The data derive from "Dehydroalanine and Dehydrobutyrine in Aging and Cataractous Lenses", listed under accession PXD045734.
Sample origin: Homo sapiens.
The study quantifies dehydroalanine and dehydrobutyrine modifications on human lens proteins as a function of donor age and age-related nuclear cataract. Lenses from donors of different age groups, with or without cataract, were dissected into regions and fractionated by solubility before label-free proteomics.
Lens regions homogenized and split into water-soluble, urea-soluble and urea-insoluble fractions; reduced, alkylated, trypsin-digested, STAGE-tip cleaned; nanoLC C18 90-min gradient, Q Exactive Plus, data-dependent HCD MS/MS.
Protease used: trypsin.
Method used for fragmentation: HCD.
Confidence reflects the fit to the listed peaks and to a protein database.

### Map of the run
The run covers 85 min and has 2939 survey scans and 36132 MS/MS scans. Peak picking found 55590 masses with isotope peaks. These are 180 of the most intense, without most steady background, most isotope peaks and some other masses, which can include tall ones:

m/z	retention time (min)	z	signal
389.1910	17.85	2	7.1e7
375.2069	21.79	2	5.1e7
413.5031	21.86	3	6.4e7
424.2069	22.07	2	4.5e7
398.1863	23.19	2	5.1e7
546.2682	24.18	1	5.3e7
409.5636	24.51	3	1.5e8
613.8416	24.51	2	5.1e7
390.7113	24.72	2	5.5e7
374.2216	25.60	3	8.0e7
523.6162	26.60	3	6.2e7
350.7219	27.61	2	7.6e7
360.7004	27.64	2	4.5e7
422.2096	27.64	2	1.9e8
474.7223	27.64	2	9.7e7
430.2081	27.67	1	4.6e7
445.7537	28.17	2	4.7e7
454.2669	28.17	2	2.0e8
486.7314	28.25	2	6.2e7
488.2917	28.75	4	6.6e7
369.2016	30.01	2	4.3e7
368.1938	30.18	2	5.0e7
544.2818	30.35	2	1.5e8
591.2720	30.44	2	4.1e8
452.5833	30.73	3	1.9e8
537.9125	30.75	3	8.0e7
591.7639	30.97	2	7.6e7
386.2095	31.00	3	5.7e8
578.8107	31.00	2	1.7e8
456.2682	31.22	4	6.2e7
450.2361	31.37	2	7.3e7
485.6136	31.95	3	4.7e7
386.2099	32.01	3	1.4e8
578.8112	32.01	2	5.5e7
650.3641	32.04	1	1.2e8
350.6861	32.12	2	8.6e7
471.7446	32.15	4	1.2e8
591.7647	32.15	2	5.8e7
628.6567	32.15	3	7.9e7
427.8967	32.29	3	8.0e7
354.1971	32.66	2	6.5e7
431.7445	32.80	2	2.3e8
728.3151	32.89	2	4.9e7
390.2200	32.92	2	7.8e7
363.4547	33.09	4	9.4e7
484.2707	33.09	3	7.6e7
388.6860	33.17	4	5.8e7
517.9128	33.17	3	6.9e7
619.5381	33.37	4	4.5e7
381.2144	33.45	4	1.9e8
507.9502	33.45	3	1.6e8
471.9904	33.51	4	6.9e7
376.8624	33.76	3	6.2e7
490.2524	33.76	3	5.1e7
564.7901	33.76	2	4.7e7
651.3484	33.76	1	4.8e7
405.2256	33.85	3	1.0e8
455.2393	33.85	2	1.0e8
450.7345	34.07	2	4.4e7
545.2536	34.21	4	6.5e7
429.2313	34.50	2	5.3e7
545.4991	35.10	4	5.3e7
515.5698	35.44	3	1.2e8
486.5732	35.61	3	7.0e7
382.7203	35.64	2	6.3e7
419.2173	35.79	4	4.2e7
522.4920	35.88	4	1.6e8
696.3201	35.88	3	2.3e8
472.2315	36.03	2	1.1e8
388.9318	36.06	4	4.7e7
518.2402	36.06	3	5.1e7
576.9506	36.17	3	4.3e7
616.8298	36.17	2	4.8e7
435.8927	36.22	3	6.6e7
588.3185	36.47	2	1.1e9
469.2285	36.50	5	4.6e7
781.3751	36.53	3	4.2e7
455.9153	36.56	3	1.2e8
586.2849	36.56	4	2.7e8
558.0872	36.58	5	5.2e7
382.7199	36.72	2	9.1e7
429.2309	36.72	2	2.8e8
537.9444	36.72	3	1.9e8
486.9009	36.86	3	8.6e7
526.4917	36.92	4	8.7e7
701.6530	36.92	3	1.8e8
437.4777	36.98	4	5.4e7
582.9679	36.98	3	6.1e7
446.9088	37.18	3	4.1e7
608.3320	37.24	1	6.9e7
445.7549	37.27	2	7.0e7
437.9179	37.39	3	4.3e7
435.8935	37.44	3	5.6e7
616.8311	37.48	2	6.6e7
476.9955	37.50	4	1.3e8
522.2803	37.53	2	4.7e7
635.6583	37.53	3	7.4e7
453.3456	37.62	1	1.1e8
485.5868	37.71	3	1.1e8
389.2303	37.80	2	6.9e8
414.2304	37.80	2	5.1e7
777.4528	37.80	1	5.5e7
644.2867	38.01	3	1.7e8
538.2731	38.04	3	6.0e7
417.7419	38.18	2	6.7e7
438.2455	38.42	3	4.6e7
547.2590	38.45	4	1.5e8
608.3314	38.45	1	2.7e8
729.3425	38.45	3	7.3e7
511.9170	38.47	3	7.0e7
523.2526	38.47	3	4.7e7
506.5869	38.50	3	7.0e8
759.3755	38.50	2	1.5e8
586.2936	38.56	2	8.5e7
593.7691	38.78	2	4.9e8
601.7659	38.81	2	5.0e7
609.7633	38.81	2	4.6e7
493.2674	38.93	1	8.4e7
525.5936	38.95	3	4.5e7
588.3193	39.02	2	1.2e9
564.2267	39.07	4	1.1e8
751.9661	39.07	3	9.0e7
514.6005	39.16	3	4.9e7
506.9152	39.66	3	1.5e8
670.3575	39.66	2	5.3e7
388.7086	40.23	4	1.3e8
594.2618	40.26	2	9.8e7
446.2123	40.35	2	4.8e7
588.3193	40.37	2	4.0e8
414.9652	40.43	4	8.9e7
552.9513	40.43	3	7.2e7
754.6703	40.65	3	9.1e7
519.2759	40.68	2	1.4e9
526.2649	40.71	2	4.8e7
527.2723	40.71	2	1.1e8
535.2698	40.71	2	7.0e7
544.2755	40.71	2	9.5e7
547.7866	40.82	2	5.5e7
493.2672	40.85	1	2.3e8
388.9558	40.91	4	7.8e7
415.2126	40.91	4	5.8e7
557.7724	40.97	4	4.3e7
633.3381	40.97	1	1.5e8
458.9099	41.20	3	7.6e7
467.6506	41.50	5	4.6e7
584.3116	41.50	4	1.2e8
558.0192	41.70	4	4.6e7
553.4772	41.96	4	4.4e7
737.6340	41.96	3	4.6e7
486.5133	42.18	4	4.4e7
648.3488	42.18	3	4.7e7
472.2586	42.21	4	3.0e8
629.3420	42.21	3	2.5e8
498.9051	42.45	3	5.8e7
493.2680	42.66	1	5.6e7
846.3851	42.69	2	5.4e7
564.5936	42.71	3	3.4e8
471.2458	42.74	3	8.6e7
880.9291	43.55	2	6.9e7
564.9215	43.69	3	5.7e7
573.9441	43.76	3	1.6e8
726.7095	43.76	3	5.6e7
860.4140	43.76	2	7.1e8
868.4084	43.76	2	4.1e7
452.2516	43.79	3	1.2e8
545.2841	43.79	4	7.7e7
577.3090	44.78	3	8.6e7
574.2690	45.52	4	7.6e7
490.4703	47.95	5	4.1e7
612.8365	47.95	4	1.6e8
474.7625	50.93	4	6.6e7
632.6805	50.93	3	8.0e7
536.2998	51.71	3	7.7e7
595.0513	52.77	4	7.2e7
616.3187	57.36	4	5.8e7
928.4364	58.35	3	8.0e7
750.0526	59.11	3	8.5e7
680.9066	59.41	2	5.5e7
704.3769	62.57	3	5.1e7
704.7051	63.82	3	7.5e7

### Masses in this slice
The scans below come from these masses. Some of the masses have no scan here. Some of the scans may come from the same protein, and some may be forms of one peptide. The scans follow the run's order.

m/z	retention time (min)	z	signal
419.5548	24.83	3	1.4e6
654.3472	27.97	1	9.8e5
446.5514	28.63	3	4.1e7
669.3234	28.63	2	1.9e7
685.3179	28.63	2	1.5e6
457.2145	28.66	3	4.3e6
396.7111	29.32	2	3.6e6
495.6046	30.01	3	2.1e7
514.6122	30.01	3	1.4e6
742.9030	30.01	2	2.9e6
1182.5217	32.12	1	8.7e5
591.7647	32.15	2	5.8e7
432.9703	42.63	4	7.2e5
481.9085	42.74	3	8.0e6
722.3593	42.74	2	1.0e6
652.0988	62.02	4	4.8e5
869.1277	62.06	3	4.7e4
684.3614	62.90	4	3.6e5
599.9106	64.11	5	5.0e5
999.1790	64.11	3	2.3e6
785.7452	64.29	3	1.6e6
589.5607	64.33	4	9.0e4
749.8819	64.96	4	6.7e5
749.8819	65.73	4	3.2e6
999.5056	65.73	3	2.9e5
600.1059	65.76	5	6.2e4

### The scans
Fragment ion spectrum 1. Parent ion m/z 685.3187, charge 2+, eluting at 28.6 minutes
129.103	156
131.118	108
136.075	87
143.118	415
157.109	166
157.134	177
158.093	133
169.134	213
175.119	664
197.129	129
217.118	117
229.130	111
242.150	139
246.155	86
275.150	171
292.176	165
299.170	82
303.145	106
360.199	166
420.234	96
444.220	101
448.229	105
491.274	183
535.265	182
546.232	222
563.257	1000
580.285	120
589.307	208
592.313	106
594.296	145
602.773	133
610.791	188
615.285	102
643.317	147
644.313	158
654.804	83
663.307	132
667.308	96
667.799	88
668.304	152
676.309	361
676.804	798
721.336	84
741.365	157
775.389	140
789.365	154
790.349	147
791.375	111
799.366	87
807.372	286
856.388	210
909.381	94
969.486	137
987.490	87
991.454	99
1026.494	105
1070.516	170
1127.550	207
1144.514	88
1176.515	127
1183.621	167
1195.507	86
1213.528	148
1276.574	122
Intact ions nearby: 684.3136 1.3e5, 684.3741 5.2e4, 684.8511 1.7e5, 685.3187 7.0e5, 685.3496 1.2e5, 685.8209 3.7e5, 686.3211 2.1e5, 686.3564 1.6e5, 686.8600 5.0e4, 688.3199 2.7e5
Proposed sequence: RYQDW[Dioxidation]GATNAR
Assignment confidence: very likely, 90%
Protein: Gamma-crystallin D (CRYGD, P07320)
Identified fragments: y1 = 175.119; y2 = 246.155; y3 = 360.199; y6 = 589.307; y7 = 807.372; y10 = 1213.528; b3 = 448.229; b4 = 563.257; b7 = 909.381; b10 = 1195.507; y1-18 = 157.109; y1-17 = 158.093; y2-17 = 229.130; y4-17 = 444.220; y7-18 = 789.365; y7-17 = 790.349; b2-17 = 303.145; b4-17 = 546.232; a2 = 292.176; a3 = 420.234; a4 = 535.265; p-18^2+ = 676.309; p-17^2+ = 676.804; imm(Y) = 136.075

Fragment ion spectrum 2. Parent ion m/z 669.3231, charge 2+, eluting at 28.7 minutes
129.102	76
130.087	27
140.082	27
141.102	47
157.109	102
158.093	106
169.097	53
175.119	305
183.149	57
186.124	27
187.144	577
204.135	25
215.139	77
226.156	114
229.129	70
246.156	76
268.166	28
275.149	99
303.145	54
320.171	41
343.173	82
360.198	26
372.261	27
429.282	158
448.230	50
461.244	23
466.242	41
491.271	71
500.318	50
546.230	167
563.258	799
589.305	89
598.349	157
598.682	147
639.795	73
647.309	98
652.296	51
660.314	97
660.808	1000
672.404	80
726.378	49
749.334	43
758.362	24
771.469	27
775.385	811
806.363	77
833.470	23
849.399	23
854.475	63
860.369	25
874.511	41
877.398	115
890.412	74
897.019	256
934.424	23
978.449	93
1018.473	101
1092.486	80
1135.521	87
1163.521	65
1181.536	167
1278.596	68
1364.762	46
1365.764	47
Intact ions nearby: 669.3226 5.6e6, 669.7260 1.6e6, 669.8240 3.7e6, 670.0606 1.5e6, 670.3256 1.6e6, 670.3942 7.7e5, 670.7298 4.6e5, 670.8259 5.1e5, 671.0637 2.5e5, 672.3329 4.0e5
Against scan 1, the neutral mass is about 31.99 Da lighter. The peaks in common include that scan's b3, b4, y1, y2, y3 and y6. Shifted by that mass: that scan's b7 to 877.398, b10 to 1163.521, y7 to 775.385, y10 to 1181.536.
Proposed sequence: RYQDWGATNAR
Assignment confidence: near certain, 99%
Protein: Gamma-crystallin D (CRYGD, P07320)
Identified fragments: y1 = 175.119; y2 = 246.156; y3 = 360.198; y4 = 461.244; y6 = 589.305; y7 = 775.385; y8 = 890.412; y9 = 1018.473; y10 = 1181.536; b2 = 320.171; b3 = 448.230; b4 = 563.258; b5 = 749.334; b6 = 806.363; b7 = 877.398; b8 = 978.449; b9 = 1092.486; b10 = 1163.521; y1-18 = 157.109; y1-17 = 158.093; y2-17 = 229.129; y3-17 = 343.173; y7-17 = 758.362; b2-17 = 303.145; b4-17 = 546.230; b7-17 = 860.369; a7 = 849.399; a10 = 1135.521; p-18^2+ = 660.314; p-17^2+ = 660.808

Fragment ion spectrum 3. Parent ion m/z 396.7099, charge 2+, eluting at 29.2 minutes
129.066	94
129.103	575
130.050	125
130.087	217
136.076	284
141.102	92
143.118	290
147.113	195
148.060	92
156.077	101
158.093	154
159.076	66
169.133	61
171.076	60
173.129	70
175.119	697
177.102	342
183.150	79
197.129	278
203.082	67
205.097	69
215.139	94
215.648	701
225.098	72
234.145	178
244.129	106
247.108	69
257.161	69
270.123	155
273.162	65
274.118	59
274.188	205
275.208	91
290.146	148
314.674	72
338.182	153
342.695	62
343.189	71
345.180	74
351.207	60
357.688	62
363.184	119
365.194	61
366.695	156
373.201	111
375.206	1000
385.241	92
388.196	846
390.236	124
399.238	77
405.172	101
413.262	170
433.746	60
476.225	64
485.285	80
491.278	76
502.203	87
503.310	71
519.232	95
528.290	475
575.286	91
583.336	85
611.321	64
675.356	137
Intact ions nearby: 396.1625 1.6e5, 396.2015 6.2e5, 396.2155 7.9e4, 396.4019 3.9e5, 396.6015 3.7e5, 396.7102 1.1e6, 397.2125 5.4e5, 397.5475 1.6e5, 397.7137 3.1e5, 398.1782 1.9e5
Proposed sequence: unknown

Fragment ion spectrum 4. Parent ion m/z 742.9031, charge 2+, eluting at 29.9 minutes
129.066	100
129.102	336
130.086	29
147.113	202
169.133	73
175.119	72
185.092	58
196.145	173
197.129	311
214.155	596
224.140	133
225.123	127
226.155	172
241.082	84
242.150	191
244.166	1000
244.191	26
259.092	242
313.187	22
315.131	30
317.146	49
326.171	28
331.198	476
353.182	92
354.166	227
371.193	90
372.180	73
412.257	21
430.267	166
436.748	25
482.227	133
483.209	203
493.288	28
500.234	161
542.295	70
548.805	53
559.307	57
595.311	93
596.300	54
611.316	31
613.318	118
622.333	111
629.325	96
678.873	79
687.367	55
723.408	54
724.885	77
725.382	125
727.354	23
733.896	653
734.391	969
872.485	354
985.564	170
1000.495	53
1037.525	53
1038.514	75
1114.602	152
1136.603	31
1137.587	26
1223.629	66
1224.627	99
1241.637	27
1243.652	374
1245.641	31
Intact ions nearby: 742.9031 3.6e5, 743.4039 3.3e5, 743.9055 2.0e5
Proposed sequence: QIEELKGQEVSPK
Assignment confidence: near certain, 99%
Protein: Ubiquitin carboxyl-terminal hydrolase isozyme L1 (UCHL1, P09936)
Identified fragments: y1 = 147.113; y2 = 244.166; y3 = 331.198; y4 = 430.267; y5 = 559.307; y6 = 687.367; y8 = 872.485; y8^2+ = 436.748; y9 = 985.564; y9^2+ = 493.288; y10 = 1114.602; y11 = 1243.652; y11^2+ = 622.333; y12^2+ = 678.873; b2 = 242.150; b3 = 371.193; b4 = 500.234; b5 = 613.318; b11 = 1241.637; y1-18 = 129.102; y1-17 = 130.086; y2-18 = 226.155; y3-18 = 313.187; y4-18 = 412.257; y7-17 = 727.354; y10-18^2+ = 548.805; b2-18 = 224.140; b2-17 = 225.123; b3-18 = 353.182; b3-17 = 354.166; b4-18 = 482.227; b4-17 = 483.209; b5-18 = 595.311; b5-17 = 596.300; b6-18 = 723.408; b9-18 = 1037.525; b9-17 = 1038.514; b10-18 = 1136.603; b10-17 = 1137.587; b11-18 = 1223.629; a2 = 214.155; p-18^2+ = 733.896; p-17^2+ = 734.391; int. SP = 185.092; int. EE-18 = 241.082; int. EE = 259.092; int. GQE = 315.131; b11-18 iso1 = 1224.627

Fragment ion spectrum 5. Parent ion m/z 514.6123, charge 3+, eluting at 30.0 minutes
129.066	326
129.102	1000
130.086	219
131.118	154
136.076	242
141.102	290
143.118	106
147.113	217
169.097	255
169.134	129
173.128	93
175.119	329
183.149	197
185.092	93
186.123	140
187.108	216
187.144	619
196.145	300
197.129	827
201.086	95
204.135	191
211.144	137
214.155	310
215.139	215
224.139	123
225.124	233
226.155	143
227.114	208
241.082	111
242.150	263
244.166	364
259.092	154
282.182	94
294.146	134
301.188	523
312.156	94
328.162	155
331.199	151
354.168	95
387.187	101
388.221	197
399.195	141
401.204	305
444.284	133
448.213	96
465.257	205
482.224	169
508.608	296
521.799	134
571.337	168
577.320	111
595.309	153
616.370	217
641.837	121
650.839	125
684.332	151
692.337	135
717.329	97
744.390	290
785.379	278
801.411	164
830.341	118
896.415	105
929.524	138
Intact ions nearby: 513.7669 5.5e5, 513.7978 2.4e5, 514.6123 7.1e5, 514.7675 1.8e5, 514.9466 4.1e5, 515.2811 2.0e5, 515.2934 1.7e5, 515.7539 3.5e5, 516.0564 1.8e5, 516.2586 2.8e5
Relative to scan 4, this peptide measures about 57.02 Da heavier. Recurring here: that scan's b2, y1, y2 and y3. Shifted by that mass, divided by the ion's charge: scan 4's y6 to 744.390, y8^2+ to 465.257, y9^2+ to 521.799, y11^2+ to 650.839.
Proposed sequence: QIEELKGQE[Carbamidomethyl]VSPK
Assignment confidence: toss-up, 50%
Runners-up: QIEELK[Carbamidomethyl]GQEVSPK (long shot, 20%); another sequence or form (long shot, 30%)
Protein: Ubiquitin carboxyl-terminal hydrolase isozyme L1 (UCHL1, P09936), if the peptide is right
Identified fragments for the first candidate: y1 = 147.113; y2 = 244.166; y3 = 331.199; y6 = 744.390; y7 = 801.411; y8^2+ = 465.257; y9^2+ = 521.799; y11^2+ = 650.839; b2 = 242.150; y1-18 = 129.102; y1-17 = 130.086; y2-18 = 226.155; y10-18^2+ = 577.320; y11-18^2+ = 641.837; b2-18 = 224.139; b2-17 = 225.124; b3-17 = 354.168; b4-18 = 482.224; b5-18 = 595.309; a2 = 214.155; p-18^3+ = 508.608

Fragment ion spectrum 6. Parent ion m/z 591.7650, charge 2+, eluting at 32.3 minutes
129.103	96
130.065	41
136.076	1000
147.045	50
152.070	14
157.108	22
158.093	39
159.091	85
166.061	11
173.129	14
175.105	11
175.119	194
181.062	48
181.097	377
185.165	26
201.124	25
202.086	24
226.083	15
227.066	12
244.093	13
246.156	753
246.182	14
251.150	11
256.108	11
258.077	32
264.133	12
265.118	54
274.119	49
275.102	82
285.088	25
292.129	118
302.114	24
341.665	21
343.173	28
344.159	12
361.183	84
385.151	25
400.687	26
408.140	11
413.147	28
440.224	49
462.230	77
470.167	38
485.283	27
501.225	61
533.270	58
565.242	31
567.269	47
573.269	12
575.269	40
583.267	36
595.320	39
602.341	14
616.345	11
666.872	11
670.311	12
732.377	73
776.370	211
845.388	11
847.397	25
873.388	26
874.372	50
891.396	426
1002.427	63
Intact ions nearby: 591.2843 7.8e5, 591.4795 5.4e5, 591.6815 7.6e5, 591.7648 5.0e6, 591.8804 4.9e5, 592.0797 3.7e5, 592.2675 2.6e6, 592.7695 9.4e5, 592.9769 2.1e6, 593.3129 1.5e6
Proposed sequence: YQDWGATN[Deamidated]AR
Assignment confidence: near certain, 99%
Protein: Gamma-crystallin D (CRYGD, P07320)
Identified fragments: y1 = 175.119; y2 = 246.156; y3 = 361.183; y4 = 462.230; y5 = 533.270; y7 = 776.370; y8 = 891.396; b2 = 292.129; y1-18 = 157.108; y1-17 = 158.093; y3-18 = 343.173; y3-17 = 344.159; y6-17 = 573.269; y8-18 = 873.388; y8-17 = 874.372; y9-17 = 1002.427; y9-18^2+ = 501.225; b2-18 = 274.119; b2-17 = 275.102; a2 = 264.133; int. QD = 244.093; int. DW = 302.114; imm(Y) = 136.076; imm(W) = 159.091

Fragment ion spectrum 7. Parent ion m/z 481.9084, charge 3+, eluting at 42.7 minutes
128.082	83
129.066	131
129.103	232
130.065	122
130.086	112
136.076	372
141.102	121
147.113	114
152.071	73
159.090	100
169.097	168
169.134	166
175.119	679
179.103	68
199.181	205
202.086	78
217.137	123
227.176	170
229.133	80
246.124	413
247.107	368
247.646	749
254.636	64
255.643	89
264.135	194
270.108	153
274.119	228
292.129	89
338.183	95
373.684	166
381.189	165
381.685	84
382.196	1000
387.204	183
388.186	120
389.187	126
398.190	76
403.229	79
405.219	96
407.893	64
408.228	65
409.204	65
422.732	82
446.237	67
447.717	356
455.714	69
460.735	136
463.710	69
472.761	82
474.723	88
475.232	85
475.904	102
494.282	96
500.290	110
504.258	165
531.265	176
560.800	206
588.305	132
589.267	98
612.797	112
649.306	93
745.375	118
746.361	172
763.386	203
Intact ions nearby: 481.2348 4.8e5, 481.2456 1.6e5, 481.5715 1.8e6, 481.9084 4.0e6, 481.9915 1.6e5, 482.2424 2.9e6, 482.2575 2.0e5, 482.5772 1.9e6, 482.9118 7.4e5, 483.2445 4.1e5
Proposed sequence: QYLLM[Dioxidation]PGDYRR
Assignment confidence: very likely, 85%
Runners-up: another sequence or form (long shot, 15%)
Protein: Gamma-crystallin D (CRYGD, P07320)
Identified fragments: y1 = 175.119; y3 = 494.282; y3^2+ = 247.646; y6 = 763.386; y6^2+ = 382.196; y7^2+ = 463.710; b2 = 292.129; y5-17 = 649.306; y6-18 = 745.375; y6-17 = 746.361; y6-17^2+ = 373.684; b2-18 = 274.119; b3-18 = 387.204; b3-17 = 388.186; b4-18 = 500.290; a2 = 264.135; p-18^3+ = 475.904; int. LL-28 = 199.181; int. LL = 227.176; int. PGD = 270.108; imm(Y) = 136.076

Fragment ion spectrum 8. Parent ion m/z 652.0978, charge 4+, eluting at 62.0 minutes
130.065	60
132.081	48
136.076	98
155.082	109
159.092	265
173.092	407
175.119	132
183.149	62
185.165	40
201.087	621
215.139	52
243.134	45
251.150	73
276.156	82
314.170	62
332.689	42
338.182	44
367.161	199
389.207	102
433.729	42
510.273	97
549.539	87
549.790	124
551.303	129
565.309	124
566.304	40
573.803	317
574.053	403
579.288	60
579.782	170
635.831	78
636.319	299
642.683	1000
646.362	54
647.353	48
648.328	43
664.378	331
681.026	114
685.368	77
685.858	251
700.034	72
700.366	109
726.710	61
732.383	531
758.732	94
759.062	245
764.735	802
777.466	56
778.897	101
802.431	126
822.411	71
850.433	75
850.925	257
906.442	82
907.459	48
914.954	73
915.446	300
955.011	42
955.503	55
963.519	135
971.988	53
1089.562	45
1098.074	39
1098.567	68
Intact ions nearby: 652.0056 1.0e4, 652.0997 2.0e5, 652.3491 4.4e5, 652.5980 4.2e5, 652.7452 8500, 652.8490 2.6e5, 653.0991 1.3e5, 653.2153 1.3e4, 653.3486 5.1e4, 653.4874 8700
Proposed sequence: IHSLNVLEGSWVLYELSNYRGR
Assignment confidence: near certain, 99%
Protein: Gamma-crystallin D (CRYGD, P07320)
Identified fragments: y1 = 175.119; y4 = 551.303; y4^2+ = 276.156; y9^2+ = 579.288; y10^2+ = 635.831; y11^2+ = 685.368; y14^2+ = 850.433; y15^2+ = 914.954; y17^3+ = 681.026; b2 = 251.150; b3 = 338.182; b5 = 565.309; b6 = 664.378; b6^2+ = 332.689; b7 = 777.466; b9 = 963.519; y5-17 = 648.328; y15-17^2+ = 906.442; b6-18 = 646.362; b6-17 = 647.353; imm(Y) = 136.076; imm(W) = 159.092

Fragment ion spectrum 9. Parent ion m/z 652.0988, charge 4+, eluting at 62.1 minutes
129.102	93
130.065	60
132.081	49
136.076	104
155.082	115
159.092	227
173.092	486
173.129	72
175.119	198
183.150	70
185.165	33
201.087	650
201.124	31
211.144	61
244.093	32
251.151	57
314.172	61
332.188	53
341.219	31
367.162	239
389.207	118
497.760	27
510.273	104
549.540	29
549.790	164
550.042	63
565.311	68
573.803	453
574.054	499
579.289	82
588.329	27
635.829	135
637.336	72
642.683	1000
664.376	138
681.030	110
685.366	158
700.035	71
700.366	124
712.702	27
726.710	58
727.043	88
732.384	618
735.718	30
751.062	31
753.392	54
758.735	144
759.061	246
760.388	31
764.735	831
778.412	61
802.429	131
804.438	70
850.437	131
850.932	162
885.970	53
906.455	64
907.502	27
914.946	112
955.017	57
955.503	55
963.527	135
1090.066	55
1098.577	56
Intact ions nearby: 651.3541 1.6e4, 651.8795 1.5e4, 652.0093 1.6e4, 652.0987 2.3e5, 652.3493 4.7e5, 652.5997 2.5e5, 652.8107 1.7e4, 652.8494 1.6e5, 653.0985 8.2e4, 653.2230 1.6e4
The same precursor as scan 8 and at about the same time. The peaks in common include that scan's b9, y1, y9^2+, y10^2+, y11^2+, y14^2+, y15^2+ and y17^3+.
Proposed sequence: IHSLNVLEGSWVLYELSNYRGR
Assignment confidence: near certain, 99%
Protein: Gamma-crystallin D (CRYGD, P07320)
Identified fragments: y1 = 175.119; y8^2+ = 497.760; y9^2+ = 579.289; y10^2+ = 635.829; y11^2+ = 685.366; y12^2+ = 778.412; y14^2+ = 850.437; y15^2+ = 914.946; y17^3+ = 681.030; b2 = 251.151; b5 = 565.311; b6 = 664.376; b9 = 963.527; y15-17^2+ = 906.455; imm(Y) = 136.076; imm(W) = 159.092; y14^2+ iso1 = 850.932

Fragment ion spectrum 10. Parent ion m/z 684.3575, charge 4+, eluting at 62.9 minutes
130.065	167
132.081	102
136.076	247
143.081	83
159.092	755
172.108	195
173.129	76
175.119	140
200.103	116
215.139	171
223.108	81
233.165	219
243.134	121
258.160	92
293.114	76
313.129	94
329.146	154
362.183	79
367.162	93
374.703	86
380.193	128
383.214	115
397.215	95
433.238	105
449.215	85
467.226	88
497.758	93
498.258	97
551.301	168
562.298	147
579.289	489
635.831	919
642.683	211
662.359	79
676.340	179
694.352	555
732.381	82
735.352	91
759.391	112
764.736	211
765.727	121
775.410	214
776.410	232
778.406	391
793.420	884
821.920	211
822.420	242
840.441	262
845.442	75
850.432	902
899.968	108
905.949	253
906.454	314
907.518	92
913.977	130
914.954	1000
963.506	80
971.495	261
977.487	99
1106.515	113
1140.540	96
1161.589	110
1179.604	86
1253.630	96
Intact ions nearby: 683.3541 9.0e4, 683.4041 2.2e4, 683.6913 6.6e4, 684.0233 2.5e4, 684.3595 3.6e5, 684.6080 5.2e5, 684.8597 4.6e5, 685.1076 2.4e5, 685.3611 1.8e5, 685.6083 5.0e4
Against scan 9, the neutral mass is about 129.03 Da heavier. Shared peaks include scan 9's y1, y8^2+, y9^2+, y10^2+, y12^2+, y14^2+ and y15^2+. Moved by the same mass: that scan's b2 to 380.193 (b3 here), b5 to 694.352 (b6 here), b6 to 793.420 (b7 here).
Proposed sequence: EIHSLNVLEGSWVLYELSNYRGR
Assignment confidence: near certain, 99%
Protein: Gamma-crystallin D (CRYGD, P07320)
Identified fragments: y1 = 175.119; y4 = 551.301; y7^2+ = 433.238; y8^2+ = 497.758; y9^2+ = 579.289; y10^2+ = 635.831; y12^2+ = 778.406; y13^2+ = 821.920; y14^2+ = 850.432; y15^2+ = 914.954; y16^2+ = 971.495; b2 = 243.134; b3 = 380.193; b4 = 467.226; b6 = 694.352; b7 = 793.420; b7^2+ = 397.215; b11 = 1179.604; y6-17 = 735.352; y8-17 = 977.487; y9-17 = 1140.540; y10-17 = 1253.630; y15-18^2+ = 905.949; b3-18 = 362.183; b4-18 = 449.215; b5-18 = 562.298; b6-18 = 676.340; b7-18 = 775.410; b11-18 = 1161.589; a2 = 215.139; int. YE = 293.114; imm(Y) = 136.076; imm(W) = 159.092; y8^2+ iso1 = 498.258; y13^2+ iso1 = 822.420; y15-18^2+ iso1 = 906.454

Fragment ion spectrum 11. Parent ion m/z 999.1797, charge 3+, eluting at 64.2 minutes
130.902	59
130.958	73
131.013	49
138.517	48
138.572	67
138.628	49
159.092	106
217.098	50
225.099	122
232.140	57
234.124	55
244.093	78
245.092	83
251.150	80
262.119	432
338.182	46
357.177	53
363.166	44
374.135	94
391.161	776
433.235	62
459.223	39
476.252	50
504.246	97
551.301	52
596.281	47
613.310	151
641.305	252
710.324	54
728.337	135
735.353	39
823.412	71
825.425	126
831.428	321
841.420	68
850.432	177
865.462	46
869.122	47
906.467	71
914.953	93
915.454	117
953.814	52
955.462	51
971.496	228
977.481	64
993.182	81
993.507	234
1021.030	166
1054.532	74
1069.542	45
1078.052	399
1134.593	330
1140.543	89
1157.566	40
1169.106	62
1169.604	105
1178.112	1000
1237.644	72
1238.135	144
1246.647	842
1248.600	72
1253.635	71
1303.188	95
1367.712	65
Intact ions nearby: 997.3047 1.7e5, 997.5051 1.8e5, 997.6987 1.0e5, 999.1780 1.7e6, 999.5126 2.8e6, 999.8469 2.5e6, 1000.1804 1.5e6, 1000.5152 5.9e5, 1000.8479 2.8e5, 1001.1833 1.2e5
Compared with scan 10, the neutral mass is about 261.12 Da heavier. Recurring here: that scan's y4, y7^2+, y14^2+, y15^2+ and y16^2+. Moved by the same mass: that scan's b2 to 504.246 (b4 here), b3 to 641.305 (b5 here), b4 to 728.337 (b6 here), b6 to 955.462 (b8 here), b7 to 1054.532 (b9 here).
Proposed sequence: FNEIHSLNVLEGSWVLYELSNYRGR
Assignment confidence: near certain, 99%
Protein: Gamma-crystallin D (CRYGD, P07320)
Identified fragments: y2 = 232.140; y4 = 551.301; y7 = 865.462; y7^2+ = 433.235; y9 = 1157.566; y14^2+ = 850.432; y15^2+ = 914.953; y16^2+ = 971.496; y17^2+ = 1021.030; y18^2+ = 1078.052; y19^2+ = 1134.593; y20^2+ = 1178.112; y21^2+ = 1246.647; y22^2+ = 1303.188; y22^3+ = 869.122; y23^2+ = 1367.712; b2 = 262.119; b3 = 391.161; b4 = 504.246; b5 = 641.305; b6 = 728.337; b7 = 841.420; b8 = 955.462; b9 = 1054.532; y6-17 = 735.353; y8-17 = 977.481; y9-17 = 1140.543; y10-17 = 1253.635; y18-17^2+ = 1069.542; y20-18^2+ = 1169.106; y20-17^2+ = 1169.604; y21-18^2+ = 1237.644; y21-17^2+ = 1238.135; b2-17 = 245.092; b3-17 = 374.135; b6-18 = 710.324; b7-18 = 823.412; a2 = 234.124; a3 = 363.166; a4 = 476.252; a5 = 613.310; p-17^3+ = 993.507; int. HS = 225.099; int. NE = 244.093; int. IH = 251.150; int. IHS = 338.182; int. NEI = 357.177; imm(W) = 159.092; y15^2+ iso1 = 915.454

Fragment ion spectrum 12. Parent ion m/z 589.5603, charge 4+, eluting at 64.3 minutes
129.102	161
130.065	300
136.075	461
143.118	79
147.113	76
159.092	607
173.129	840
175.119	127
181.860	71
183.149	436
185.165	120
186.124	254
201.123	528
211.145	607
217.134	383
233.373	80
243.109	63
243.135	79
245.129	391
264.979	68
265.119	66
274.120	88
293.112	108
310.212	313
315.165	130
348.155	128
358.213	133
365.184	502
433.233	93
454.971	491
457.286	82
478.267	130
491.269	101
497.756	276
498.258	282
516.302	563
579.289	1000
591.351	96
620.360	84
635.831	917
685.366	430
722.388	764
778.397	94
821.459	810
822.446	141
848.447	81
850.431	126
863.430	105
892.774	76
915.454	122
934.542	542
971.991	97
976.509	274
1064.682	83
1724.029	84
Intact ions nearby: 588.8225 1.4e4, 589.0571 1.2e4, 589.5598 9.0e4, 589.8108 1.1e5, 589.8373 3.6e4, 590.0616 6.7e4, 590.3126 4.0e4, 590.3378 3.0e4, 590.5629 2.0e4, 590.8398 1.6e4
Compared with scan 8, this peptide measures about 250.15 Da lighter. Recurring here: that scan's y1, y9^2+, y10^2+, y11^2+ and y14^2+. Shifted by that mass: that scan's b5 to 315.165 (b3 here).
Proposed sequence: SLNVLEGSWVLYELSNYRGR
Assignment confidence: near certain, 99%
Protein: Gamma-crystallin D (CRYGD, P07320)
Identified fragments: y1 = 175.119; y7^2+ = 433.233; y8^2+ = 497.756; y9^2+ = 579.289; y10^2+ = 635.831; y11^2+ = 685.366; y12^2+ = 778.397; y14^2+ = 850.431; b2 = 201.123; b3 = 315.165; a2 = 173.129; imm(Y) = 136.075; imm(W) = 159.092; y8^2+ iso1 = 498.258

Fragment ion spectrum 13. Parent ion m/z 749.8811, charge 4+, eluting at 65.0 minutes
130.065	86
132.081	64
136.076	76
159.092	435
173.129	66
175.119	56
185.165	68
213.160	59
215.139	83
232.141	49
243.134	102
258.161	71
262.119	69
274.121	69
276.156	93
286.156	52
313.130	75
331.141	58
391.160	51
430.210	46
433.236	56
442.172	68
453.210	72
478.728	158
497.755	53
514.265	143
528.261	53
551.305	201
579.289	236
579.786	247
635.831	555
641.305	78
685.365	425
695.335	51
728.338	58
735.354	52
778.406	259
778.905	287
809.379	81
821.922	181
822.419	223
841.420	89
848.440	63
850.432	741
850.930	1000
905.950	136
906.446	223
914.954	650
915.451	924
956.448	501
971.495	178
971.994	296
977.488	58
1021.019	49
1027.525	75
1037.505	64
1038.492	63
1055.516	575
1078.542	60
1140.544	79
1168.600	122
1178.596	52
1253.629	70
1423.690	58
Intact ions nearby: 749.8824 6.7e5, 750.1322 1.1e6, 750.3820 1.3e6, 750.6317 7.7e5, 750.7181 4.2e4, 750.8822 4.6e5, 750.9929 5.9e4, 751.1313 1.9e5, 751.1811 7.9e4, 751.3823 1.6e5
Compared with scan 11, the neutral mass is about 0.98 Da heavier. Shared peaks include scan 11's b6, b7, y2, y4, y7^2+, y14^2+, y15^2+ and y16^2+. Moved by the same mass, divided by the ion's charge: that scan's b8 to 956.448, b9 to 1055.516, y18^2+ to 1078.542, y20^2+ to 1178.596.
Proposed sequence: FNEIHSLN[Deamidated]VLEGSWVLYELSNYRGR
Assignment confidence: near certain, 99%
Protein: Gamma-crystallin D (CRYGD, P07320)
Identified fragments: y1 = 175.119; y2 = 232.141; y4 = 551.305; y4^2+ = 276.156; y7^2+ = 433.236; y8^2+ = 497.755; y9^2+ = 579.289; y10^2+ = 635.831; y11^2+ = 685.365; y12^2+ = 778.406; y13^2+ = 821.922; y14^2+ = 850.432; y15^2+ = 914.954; y16^2+ = 971.495; y18^2+ = 1078.542; y20^2+ = 1178.596; b2 = 262.119; b3 = 391.160; b5 = 641.305; b6 = 728.338; b7 = 841.420; b8 = 956.448; b8^2+ = 478.728; b9 = 1055.516; b9^2+ = 528.261; b10 = 1168.600; y6-17 = 735.354; y7-17 = 848.440; y8-17 = 977.488; y9-17 = 1140.544; y10-17 = 1253.629; y15-18^2+ = 905.950; y15-17^2+ = 906.446; b9-18 = 1037.505; b9-17 = 1038.492; b13-18 = 1423.690; a9 = 1027.525; int. VL-28 = 185.165; int. VL = 213.160; int. EI-28 = 215.139; int. EI = 243.134; int. WV-28 = 258.161; int. SW = 274.121; int. WV = 286.156; int. GSW-18 = 313.130; int. GSW = 331.141; int. GSWV = 430.210; int. HSLN[Deamidated] = 453.210; imm(Y) = 136.076; imm(W) = 159.092; y9^2+ iso1 = 579.786; y12^2+ iso1 = 778.905; y13^2+ iso1 = 822.419; y14^2+ iso1 = 850.930; y15^2+ iso1 = 915.451; y16^2+ iso1 = 971.994

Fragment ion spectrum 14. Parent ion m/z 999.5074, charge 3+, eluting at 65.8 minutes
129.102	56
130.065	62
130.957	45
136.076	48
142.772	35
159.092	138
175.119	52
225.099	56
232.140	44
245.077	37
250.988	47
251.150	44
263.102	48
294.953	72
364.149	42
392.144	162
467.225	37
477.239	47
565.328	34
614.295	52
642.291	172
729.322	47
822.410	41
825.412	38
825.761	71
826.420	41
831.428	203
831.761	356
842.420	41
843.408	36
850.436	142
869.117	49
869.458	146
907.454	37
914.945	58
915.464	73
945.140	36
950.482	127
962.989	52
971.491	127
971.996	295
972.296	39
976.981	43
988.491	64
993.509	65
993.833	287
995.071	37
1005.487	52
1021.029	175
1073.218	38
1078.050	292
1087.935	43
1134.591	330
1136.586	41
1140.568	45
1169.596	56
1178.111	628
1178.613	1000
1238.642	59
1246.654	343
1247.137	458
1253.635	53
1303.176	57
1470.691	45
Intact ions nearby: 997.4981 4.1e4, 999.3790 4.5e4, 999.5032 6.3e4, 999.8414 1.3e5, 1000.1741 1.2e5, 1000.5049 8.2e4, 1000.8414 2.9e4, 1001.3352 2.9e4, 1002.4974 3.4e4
Same neutral mass as scan 13, in a different charge state. A modification may sit on another residue here, which would move the fragments between the two sites. Shared peaks include that scan's y1, y2, y14^2+, y15^2+ and y16^2+.
Proposed sequence: FN[Deamidated]EIHSLNVLEGSWVLYELSNYRGR
Assignment confidence: near certain, 98%
Protein: Gamma-crystallin D (CRYGD, P07320)
Identified fragments: y1 = 175.119; y2 = 232.140; y14^2+ = 850.436; y15^2+ = 914.945; y16^2+ = 971.491; y17^2+ = 1021.029; y18^2+ = 1078.050; y19^2+ = 1134.591; y20^2+ = 1178.111; y21^2+ = 1246.654; y22^2+ = 1303.176; y22^3+ = 869.117; y24^3+ = 950.482; b2 = 263.102; b3 = 392.144; b5 = 642.291; b6 = 729.322; y10-17 = 1253.635; y16-17^2+ = 962.989; y20-17^2+ = 1169.596; a3 = 364.149; a5 = 614.295; p-18^3+ = 993.509; p-17^3+ = 993.833; int. HS = 225.099; int. N[Deamidated]E = 245.077; int. IH = 251.150; int. EIHS = 467.225; imm(Y) = 136.076; imm(W) = 159.092; y22^3+ iso1 = 869.458; y20^2+ iso1 = 1178.613

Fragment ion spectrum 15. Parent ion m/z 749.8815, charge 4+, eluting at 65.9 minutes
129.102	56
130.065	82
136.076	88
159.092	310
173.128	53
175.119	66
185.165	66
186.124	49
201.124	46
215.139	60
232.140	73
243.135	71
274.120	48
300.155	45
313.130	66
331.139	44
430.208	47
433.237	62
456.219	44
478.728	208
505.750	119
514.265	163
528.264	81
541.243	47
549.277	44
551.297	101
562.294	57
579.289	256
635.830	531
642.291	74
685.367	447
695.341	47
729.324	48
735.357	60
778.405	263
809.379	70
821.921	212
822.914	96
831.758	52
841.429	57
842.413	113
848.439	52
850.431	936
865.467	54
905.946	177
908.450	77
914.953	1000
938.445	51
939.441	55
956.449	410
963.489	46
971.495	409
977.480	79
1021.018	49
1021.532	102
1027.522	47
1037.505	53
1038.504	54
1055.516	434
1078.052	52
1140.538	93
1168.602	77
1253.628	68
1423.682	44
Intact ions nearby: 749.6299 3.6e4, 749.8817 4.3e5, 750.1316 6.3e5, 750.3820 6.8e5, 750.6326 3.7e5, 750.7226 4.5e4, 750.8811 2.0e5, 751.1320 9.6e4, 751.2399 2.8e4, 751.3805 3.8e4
Same precursor as scan 13. A modification may sit on another residue here, which would move the fragments between the two sites. Recurring here: scan 13's y9^2+, y10^2+, y11^2+, y12^2+, y13^2+, y14^2+, y15^2+ and y16^2+.
Proposed sequence: FN[Deamidated]EIHSLNVLEGSWVLYELSNYRGR
Assignment confidence: very likely, 95%
Protein: Gamma-crystallin D (CRYGD, P07320)
Identified fragments: y1 = 175.119; y2 = 232.140; y7 = 865.467; y7^2+ = 433.237; y9^2+ = 579.289; y10^2+ = 635.830; y11^2+ = 685.367; y12^2+ = 778.405; y13^2+ = 821.921; y14^2+ = 850.431; y15^2+ = 914.953; y16^2+ = 971.495; y18^2+ = 1078.052; b5 = 642.291; b6 = 729.324; b7 = 842.413; b8 = 956.449; b8^2+ = 478.728; b9 = 1055.516; b9^2+ = 528.264; b10 = 1168.602; y6-17 = 735.357; y7-17 = 848.439; y8-17 = 977.480; y9-17 = 1140.538; y10-17 = 1253.628; y14-18^2+ = 841.429; y15-18^2+ = 905.946; b8-18 = 938.445; b9-18 = 1037.505; b13-18 = 1423.682; a9 = 1027.522; int. SL-28 = 173.128; int. SL = 201.124; int. EI-28 = 215.139; int. EI = 243.135; int. SW = 274.120; int. LEG = 300.155; int. GSW-18 = 313.130; int. GSW = 331.139; int. GSWV = 430.208; imm(Y) = 136.076; imm(W) = 159.092; b8-18 iso1 = 939.441; b9-18 iso1 = 1038.504

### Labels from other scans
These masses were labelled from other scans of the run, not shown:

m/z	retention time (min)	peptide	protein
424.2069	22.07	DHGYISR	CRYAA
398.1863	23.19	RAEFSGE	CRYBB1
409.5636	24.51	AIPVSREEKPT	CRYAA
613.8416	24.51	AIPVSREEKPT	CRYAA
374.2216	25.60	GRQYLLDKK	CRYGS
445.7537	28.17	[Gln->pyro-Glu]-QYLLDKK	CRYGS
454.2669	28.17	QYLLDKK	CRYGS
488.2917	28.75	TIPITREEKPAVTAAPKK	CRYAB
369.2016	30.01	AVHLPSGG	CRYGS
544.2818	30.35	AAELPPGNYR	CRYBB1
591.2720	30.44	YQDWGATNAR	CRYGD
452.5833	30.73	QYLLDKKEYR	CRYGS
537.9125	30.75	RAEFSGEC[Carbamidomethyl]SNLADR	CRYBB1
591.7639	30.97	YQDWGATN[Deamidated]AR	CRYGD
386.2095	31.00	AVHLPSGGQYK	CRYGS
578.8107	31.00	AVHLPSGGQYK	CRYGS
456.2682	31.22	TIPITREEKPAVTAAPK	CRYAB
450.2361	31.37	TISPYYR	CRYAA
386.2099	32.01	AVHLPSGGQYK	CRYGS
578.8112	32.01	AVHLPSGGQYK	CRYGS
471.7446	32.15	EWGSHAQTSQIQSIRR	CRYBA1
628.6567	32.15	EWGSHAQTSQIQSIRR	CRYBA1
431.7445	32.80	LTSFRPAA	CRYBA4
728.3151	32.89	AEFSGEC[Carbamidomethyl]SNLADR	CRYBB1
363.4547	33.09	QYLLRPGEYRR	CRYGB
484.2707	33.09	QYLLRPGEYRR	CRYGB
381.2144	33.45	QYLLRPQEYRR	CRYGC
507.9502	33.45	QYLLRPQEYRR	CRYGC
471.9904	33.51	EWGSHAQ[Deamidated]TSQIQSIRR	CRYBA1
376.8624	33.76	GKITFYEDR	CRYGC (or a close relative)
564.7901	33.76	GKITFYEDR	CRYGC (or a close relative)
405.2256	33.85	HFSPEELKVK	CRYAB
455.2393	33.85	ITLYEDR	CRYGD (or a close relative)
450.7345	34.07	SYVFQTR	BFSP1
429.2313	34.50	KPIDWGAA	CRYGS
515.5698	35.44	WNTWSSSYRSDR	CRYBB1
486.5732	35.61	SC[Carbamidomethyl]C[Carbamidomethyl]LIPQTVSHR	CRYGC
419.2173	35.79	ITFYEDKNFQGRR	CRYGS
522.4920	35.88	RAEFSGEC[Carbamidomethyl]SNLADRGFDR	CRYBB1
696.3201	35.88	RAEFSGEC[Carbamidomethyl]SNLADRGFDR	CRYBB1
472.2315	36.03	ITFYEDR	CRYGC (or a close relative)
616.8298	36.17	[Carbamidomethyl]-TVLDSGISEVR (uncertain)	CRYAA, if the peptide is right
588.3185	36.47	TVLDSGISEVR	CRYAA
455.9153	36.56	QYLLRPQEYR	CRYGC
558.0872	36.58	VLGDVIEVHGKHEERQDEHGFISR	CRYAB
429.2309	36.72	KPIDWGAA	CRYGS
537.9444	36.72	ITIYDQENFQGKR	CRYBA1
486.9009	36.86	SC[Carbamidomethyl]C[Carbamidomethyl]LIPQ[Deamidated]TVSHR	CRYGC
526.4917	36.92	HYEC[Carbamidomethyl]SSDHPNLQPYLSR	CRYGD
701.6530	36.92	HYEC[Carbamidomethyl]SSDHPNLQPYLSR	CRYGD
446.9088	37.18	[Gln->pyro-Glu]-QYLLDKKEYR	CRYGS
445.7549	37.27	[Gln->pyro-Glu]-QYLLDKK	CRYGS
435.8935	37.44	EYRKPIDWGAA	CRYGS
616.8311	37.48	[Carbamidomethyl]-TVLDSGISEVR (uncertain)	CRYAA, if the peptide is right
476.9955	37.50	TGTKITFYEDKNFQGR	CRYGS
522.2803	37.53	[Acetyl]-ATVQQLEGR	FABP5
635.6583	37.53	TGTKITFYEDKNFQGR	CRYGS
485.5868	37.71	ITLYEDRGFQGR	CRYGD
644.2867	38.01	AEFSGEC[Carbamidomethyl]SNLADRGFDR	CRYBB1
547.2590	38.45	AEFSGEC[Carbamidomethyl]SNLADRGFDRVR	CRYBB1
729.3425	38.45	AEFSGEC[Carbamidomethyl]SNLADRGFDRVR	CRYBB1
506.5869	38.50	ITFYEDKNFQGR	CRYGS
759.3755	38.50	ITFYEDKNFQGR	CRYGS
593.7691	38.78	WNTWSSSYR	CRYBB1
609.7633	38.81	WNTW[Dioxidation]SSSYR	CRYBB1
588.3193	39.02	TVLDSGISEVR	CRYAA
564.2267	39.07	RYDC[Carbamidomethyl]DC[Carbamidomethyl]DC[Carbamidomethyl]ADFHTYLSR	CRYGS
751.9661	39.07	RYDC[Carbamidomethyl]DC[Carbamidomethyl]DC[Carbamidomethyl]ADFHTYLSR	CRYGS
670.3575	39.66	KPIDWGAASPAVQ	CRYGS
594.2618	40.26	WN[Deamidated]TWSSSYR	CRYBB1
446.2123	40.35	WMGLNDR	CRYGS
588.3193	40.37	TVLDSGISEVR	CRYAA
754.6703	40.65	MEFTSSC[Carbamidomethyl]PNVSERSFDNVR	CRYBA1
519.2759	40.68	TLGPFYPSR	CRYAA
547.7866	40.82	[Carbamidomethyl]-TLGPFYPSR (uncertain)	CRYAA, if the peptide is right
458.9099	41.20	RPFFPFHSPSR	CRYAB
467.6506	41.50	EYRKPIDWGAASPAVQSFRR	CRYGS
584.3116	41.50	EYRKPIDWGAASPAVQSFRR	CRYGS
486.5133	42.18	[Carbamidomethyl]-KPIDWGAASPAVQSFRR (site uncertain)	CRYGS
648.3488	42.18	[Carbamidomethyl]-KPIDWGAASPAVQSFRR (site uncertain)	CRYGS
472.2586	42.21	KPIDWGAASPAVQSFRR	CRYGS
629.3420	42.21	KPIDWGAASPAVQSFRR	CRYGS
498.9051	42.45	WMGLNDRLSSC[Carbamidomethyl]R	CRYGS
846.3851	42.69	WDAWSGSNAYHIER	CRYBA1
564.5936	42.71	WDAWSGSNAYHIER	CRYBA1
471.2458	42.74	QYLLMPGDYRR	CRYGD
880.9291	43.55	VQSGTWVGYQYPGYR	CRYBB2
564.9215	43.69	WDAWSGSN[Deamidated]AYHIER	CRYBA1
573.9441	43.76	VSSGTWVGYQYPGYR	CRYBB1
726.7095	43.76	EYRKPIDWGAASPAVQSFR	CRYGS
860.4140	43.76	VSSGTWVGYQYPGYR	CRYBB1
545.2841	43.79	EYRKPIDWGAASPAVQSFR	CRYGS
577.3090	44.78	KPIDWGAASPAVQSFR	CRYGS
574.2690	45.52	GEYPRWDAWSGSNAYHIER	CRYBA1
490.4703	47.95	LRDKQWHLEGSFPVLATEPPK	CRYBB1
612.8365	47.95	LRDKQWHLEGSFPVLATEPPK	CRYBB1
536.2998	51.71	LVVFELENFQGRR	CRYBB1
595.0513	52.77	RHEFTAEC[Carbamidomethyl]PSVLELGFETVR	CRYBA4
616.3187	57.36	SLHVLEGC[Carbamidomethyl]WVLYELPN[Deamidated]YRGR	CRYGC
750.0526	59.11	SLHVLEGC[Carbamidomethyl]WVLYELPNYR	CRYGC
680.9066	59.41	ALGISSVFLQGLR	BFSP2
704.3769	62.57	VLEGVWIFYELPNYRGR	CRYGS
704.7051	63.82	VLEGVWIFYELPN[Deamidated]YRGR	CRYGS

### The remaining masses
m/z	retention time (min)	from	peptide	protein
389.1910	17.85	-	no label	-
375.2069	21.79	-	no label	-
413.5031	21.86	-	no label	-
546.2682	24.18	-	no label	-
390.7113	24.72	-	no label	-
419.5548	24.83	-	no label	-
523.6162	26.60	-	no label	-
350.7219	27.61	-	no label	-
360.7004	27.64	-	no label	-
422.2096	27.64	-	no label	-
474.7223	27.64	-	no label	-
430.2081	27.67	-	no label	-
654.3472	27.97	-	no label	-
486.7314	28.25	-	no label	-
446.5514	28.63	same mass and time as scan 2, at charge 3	RYQDWGATNAR	CRYGD
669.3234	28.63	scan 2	RYQDWGATNAR	CRYGD
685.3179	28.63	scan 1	RYQDW[Dioxidation]GATNAR	CRYGD
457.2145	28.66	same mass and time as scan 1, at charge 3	RYQDW[Dioxidation]GATNAR	CRYGD
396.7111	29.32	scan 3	no label	-
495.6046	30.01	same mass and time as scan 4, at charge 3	QIEELKGQEVSPK	UCHL1
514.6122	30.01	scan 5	QIEELKGQE[Carbamidomethyl]VSPK (uncertain)	UCHL1, if the peptide is right
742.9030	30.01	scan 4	QIEELKGQEVSPK	UCHL1
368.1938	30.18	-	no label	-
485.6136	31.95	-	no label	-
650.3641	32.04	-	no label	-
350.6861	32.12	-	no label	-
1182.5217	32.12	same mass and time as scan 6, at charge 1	YQDWGATN[Deamidated]AR	CRYGD
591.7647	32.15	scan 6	YQDWGATN[Deamidated]AR	CRYGD
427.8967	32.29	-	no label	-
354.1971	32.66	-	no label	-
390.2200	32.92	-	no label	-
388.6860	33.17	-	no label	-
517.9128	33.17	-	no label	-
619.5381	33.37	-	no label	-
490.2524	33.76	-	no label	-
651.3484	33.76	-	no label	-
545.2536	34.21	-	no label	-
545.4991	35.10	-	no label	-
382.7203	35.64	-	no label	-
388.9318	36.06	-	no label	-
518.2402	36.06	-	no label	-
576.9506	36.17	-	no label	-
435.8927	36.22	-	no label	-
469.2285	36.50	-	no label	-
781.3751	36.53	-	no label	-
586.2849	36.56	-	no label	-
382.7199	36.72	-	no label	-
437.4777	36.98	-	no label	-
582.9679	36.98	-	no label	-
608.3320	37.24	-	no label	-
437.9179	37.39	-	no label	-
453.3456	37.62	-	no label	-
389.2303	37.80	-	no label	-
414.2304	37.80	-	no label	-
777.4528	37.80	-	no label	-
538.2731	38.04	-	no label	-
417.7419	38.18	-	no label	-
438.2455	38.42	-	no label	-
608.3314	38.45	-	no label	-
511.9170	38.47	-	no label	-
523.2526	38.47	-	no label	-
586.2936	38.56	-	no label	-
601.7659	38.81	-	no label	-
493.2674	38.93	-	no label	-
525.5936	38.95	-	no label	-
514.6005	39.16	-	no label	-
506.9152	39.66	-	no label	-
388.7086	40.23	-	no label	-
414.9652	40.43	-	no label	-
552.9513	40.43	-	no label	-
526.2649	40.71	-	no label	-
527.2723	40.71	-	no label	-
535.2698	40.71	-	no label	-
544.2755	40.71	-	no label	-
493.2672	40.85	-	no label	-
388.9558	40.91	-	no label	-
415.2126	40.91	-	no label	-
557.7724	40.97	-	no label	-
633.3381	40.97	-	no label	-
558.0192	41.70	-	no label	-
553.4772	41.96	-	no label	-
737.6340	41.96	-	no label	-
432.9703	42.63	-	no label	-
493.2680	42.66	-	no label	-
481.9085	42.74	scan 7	QYLLM[Dioxidation]PGDYRR	CRYGD
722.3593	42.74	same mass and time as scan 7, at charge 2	QYLLM[Dioxidation]PGDYRR	CRYGD
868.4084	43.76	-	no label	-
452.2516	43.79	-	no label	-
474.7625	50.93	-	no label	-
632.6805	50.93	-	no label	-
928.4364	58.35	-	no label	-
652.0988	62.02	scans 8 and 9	IHSLNVLEGSWVLYELSNYRGR	CRYGD
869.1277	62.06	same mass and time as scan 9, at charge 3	IHSLNVLEGSWVLYELSNYRGR	CRYGD
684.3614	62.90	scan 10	EIHSLNVLEGSWVLYELSNYRGR	CRYGD
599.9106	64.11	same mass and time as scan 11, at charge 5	FNEIHSLNVLEGSWVLYELSNYRGR	CRYGD
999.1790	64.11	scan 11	FNEIHSLNVLEGSWVLYELSNYRGR	CRYGD
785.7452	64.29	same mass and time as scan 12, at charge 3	SLNVLEGSWVLYELSNYRGR	CRYGD
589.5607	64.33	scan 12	SLNVLEGSWVLYELSNYRGR	CRYGD
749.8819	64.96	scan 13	FNEIHSLN[Deamidated]VLEGSWVLYELSNYRGR	CRYGD
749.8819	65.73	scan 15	FN[Deamidated]EIHSLNVLEGSWVLYELSNYRGR	CRYGD
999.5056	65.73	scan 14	FN[Deamidated]EIHSLNVLEGSWVLYELSNYRGR	CRYGD
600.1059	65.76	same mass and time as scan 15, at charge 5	FN[Deamidated]EIHSLNVLEGSWVLYELSNYRGR	CRYGD

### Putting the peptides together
- Scans 1, 2, 6, 7, 8, 9, 10, 11, 12, 13, 14 and 15: 7 peptides of Gamma-crystallin D (CRYGD, P07320). These scans cover residues 118-163 of its 174 residues.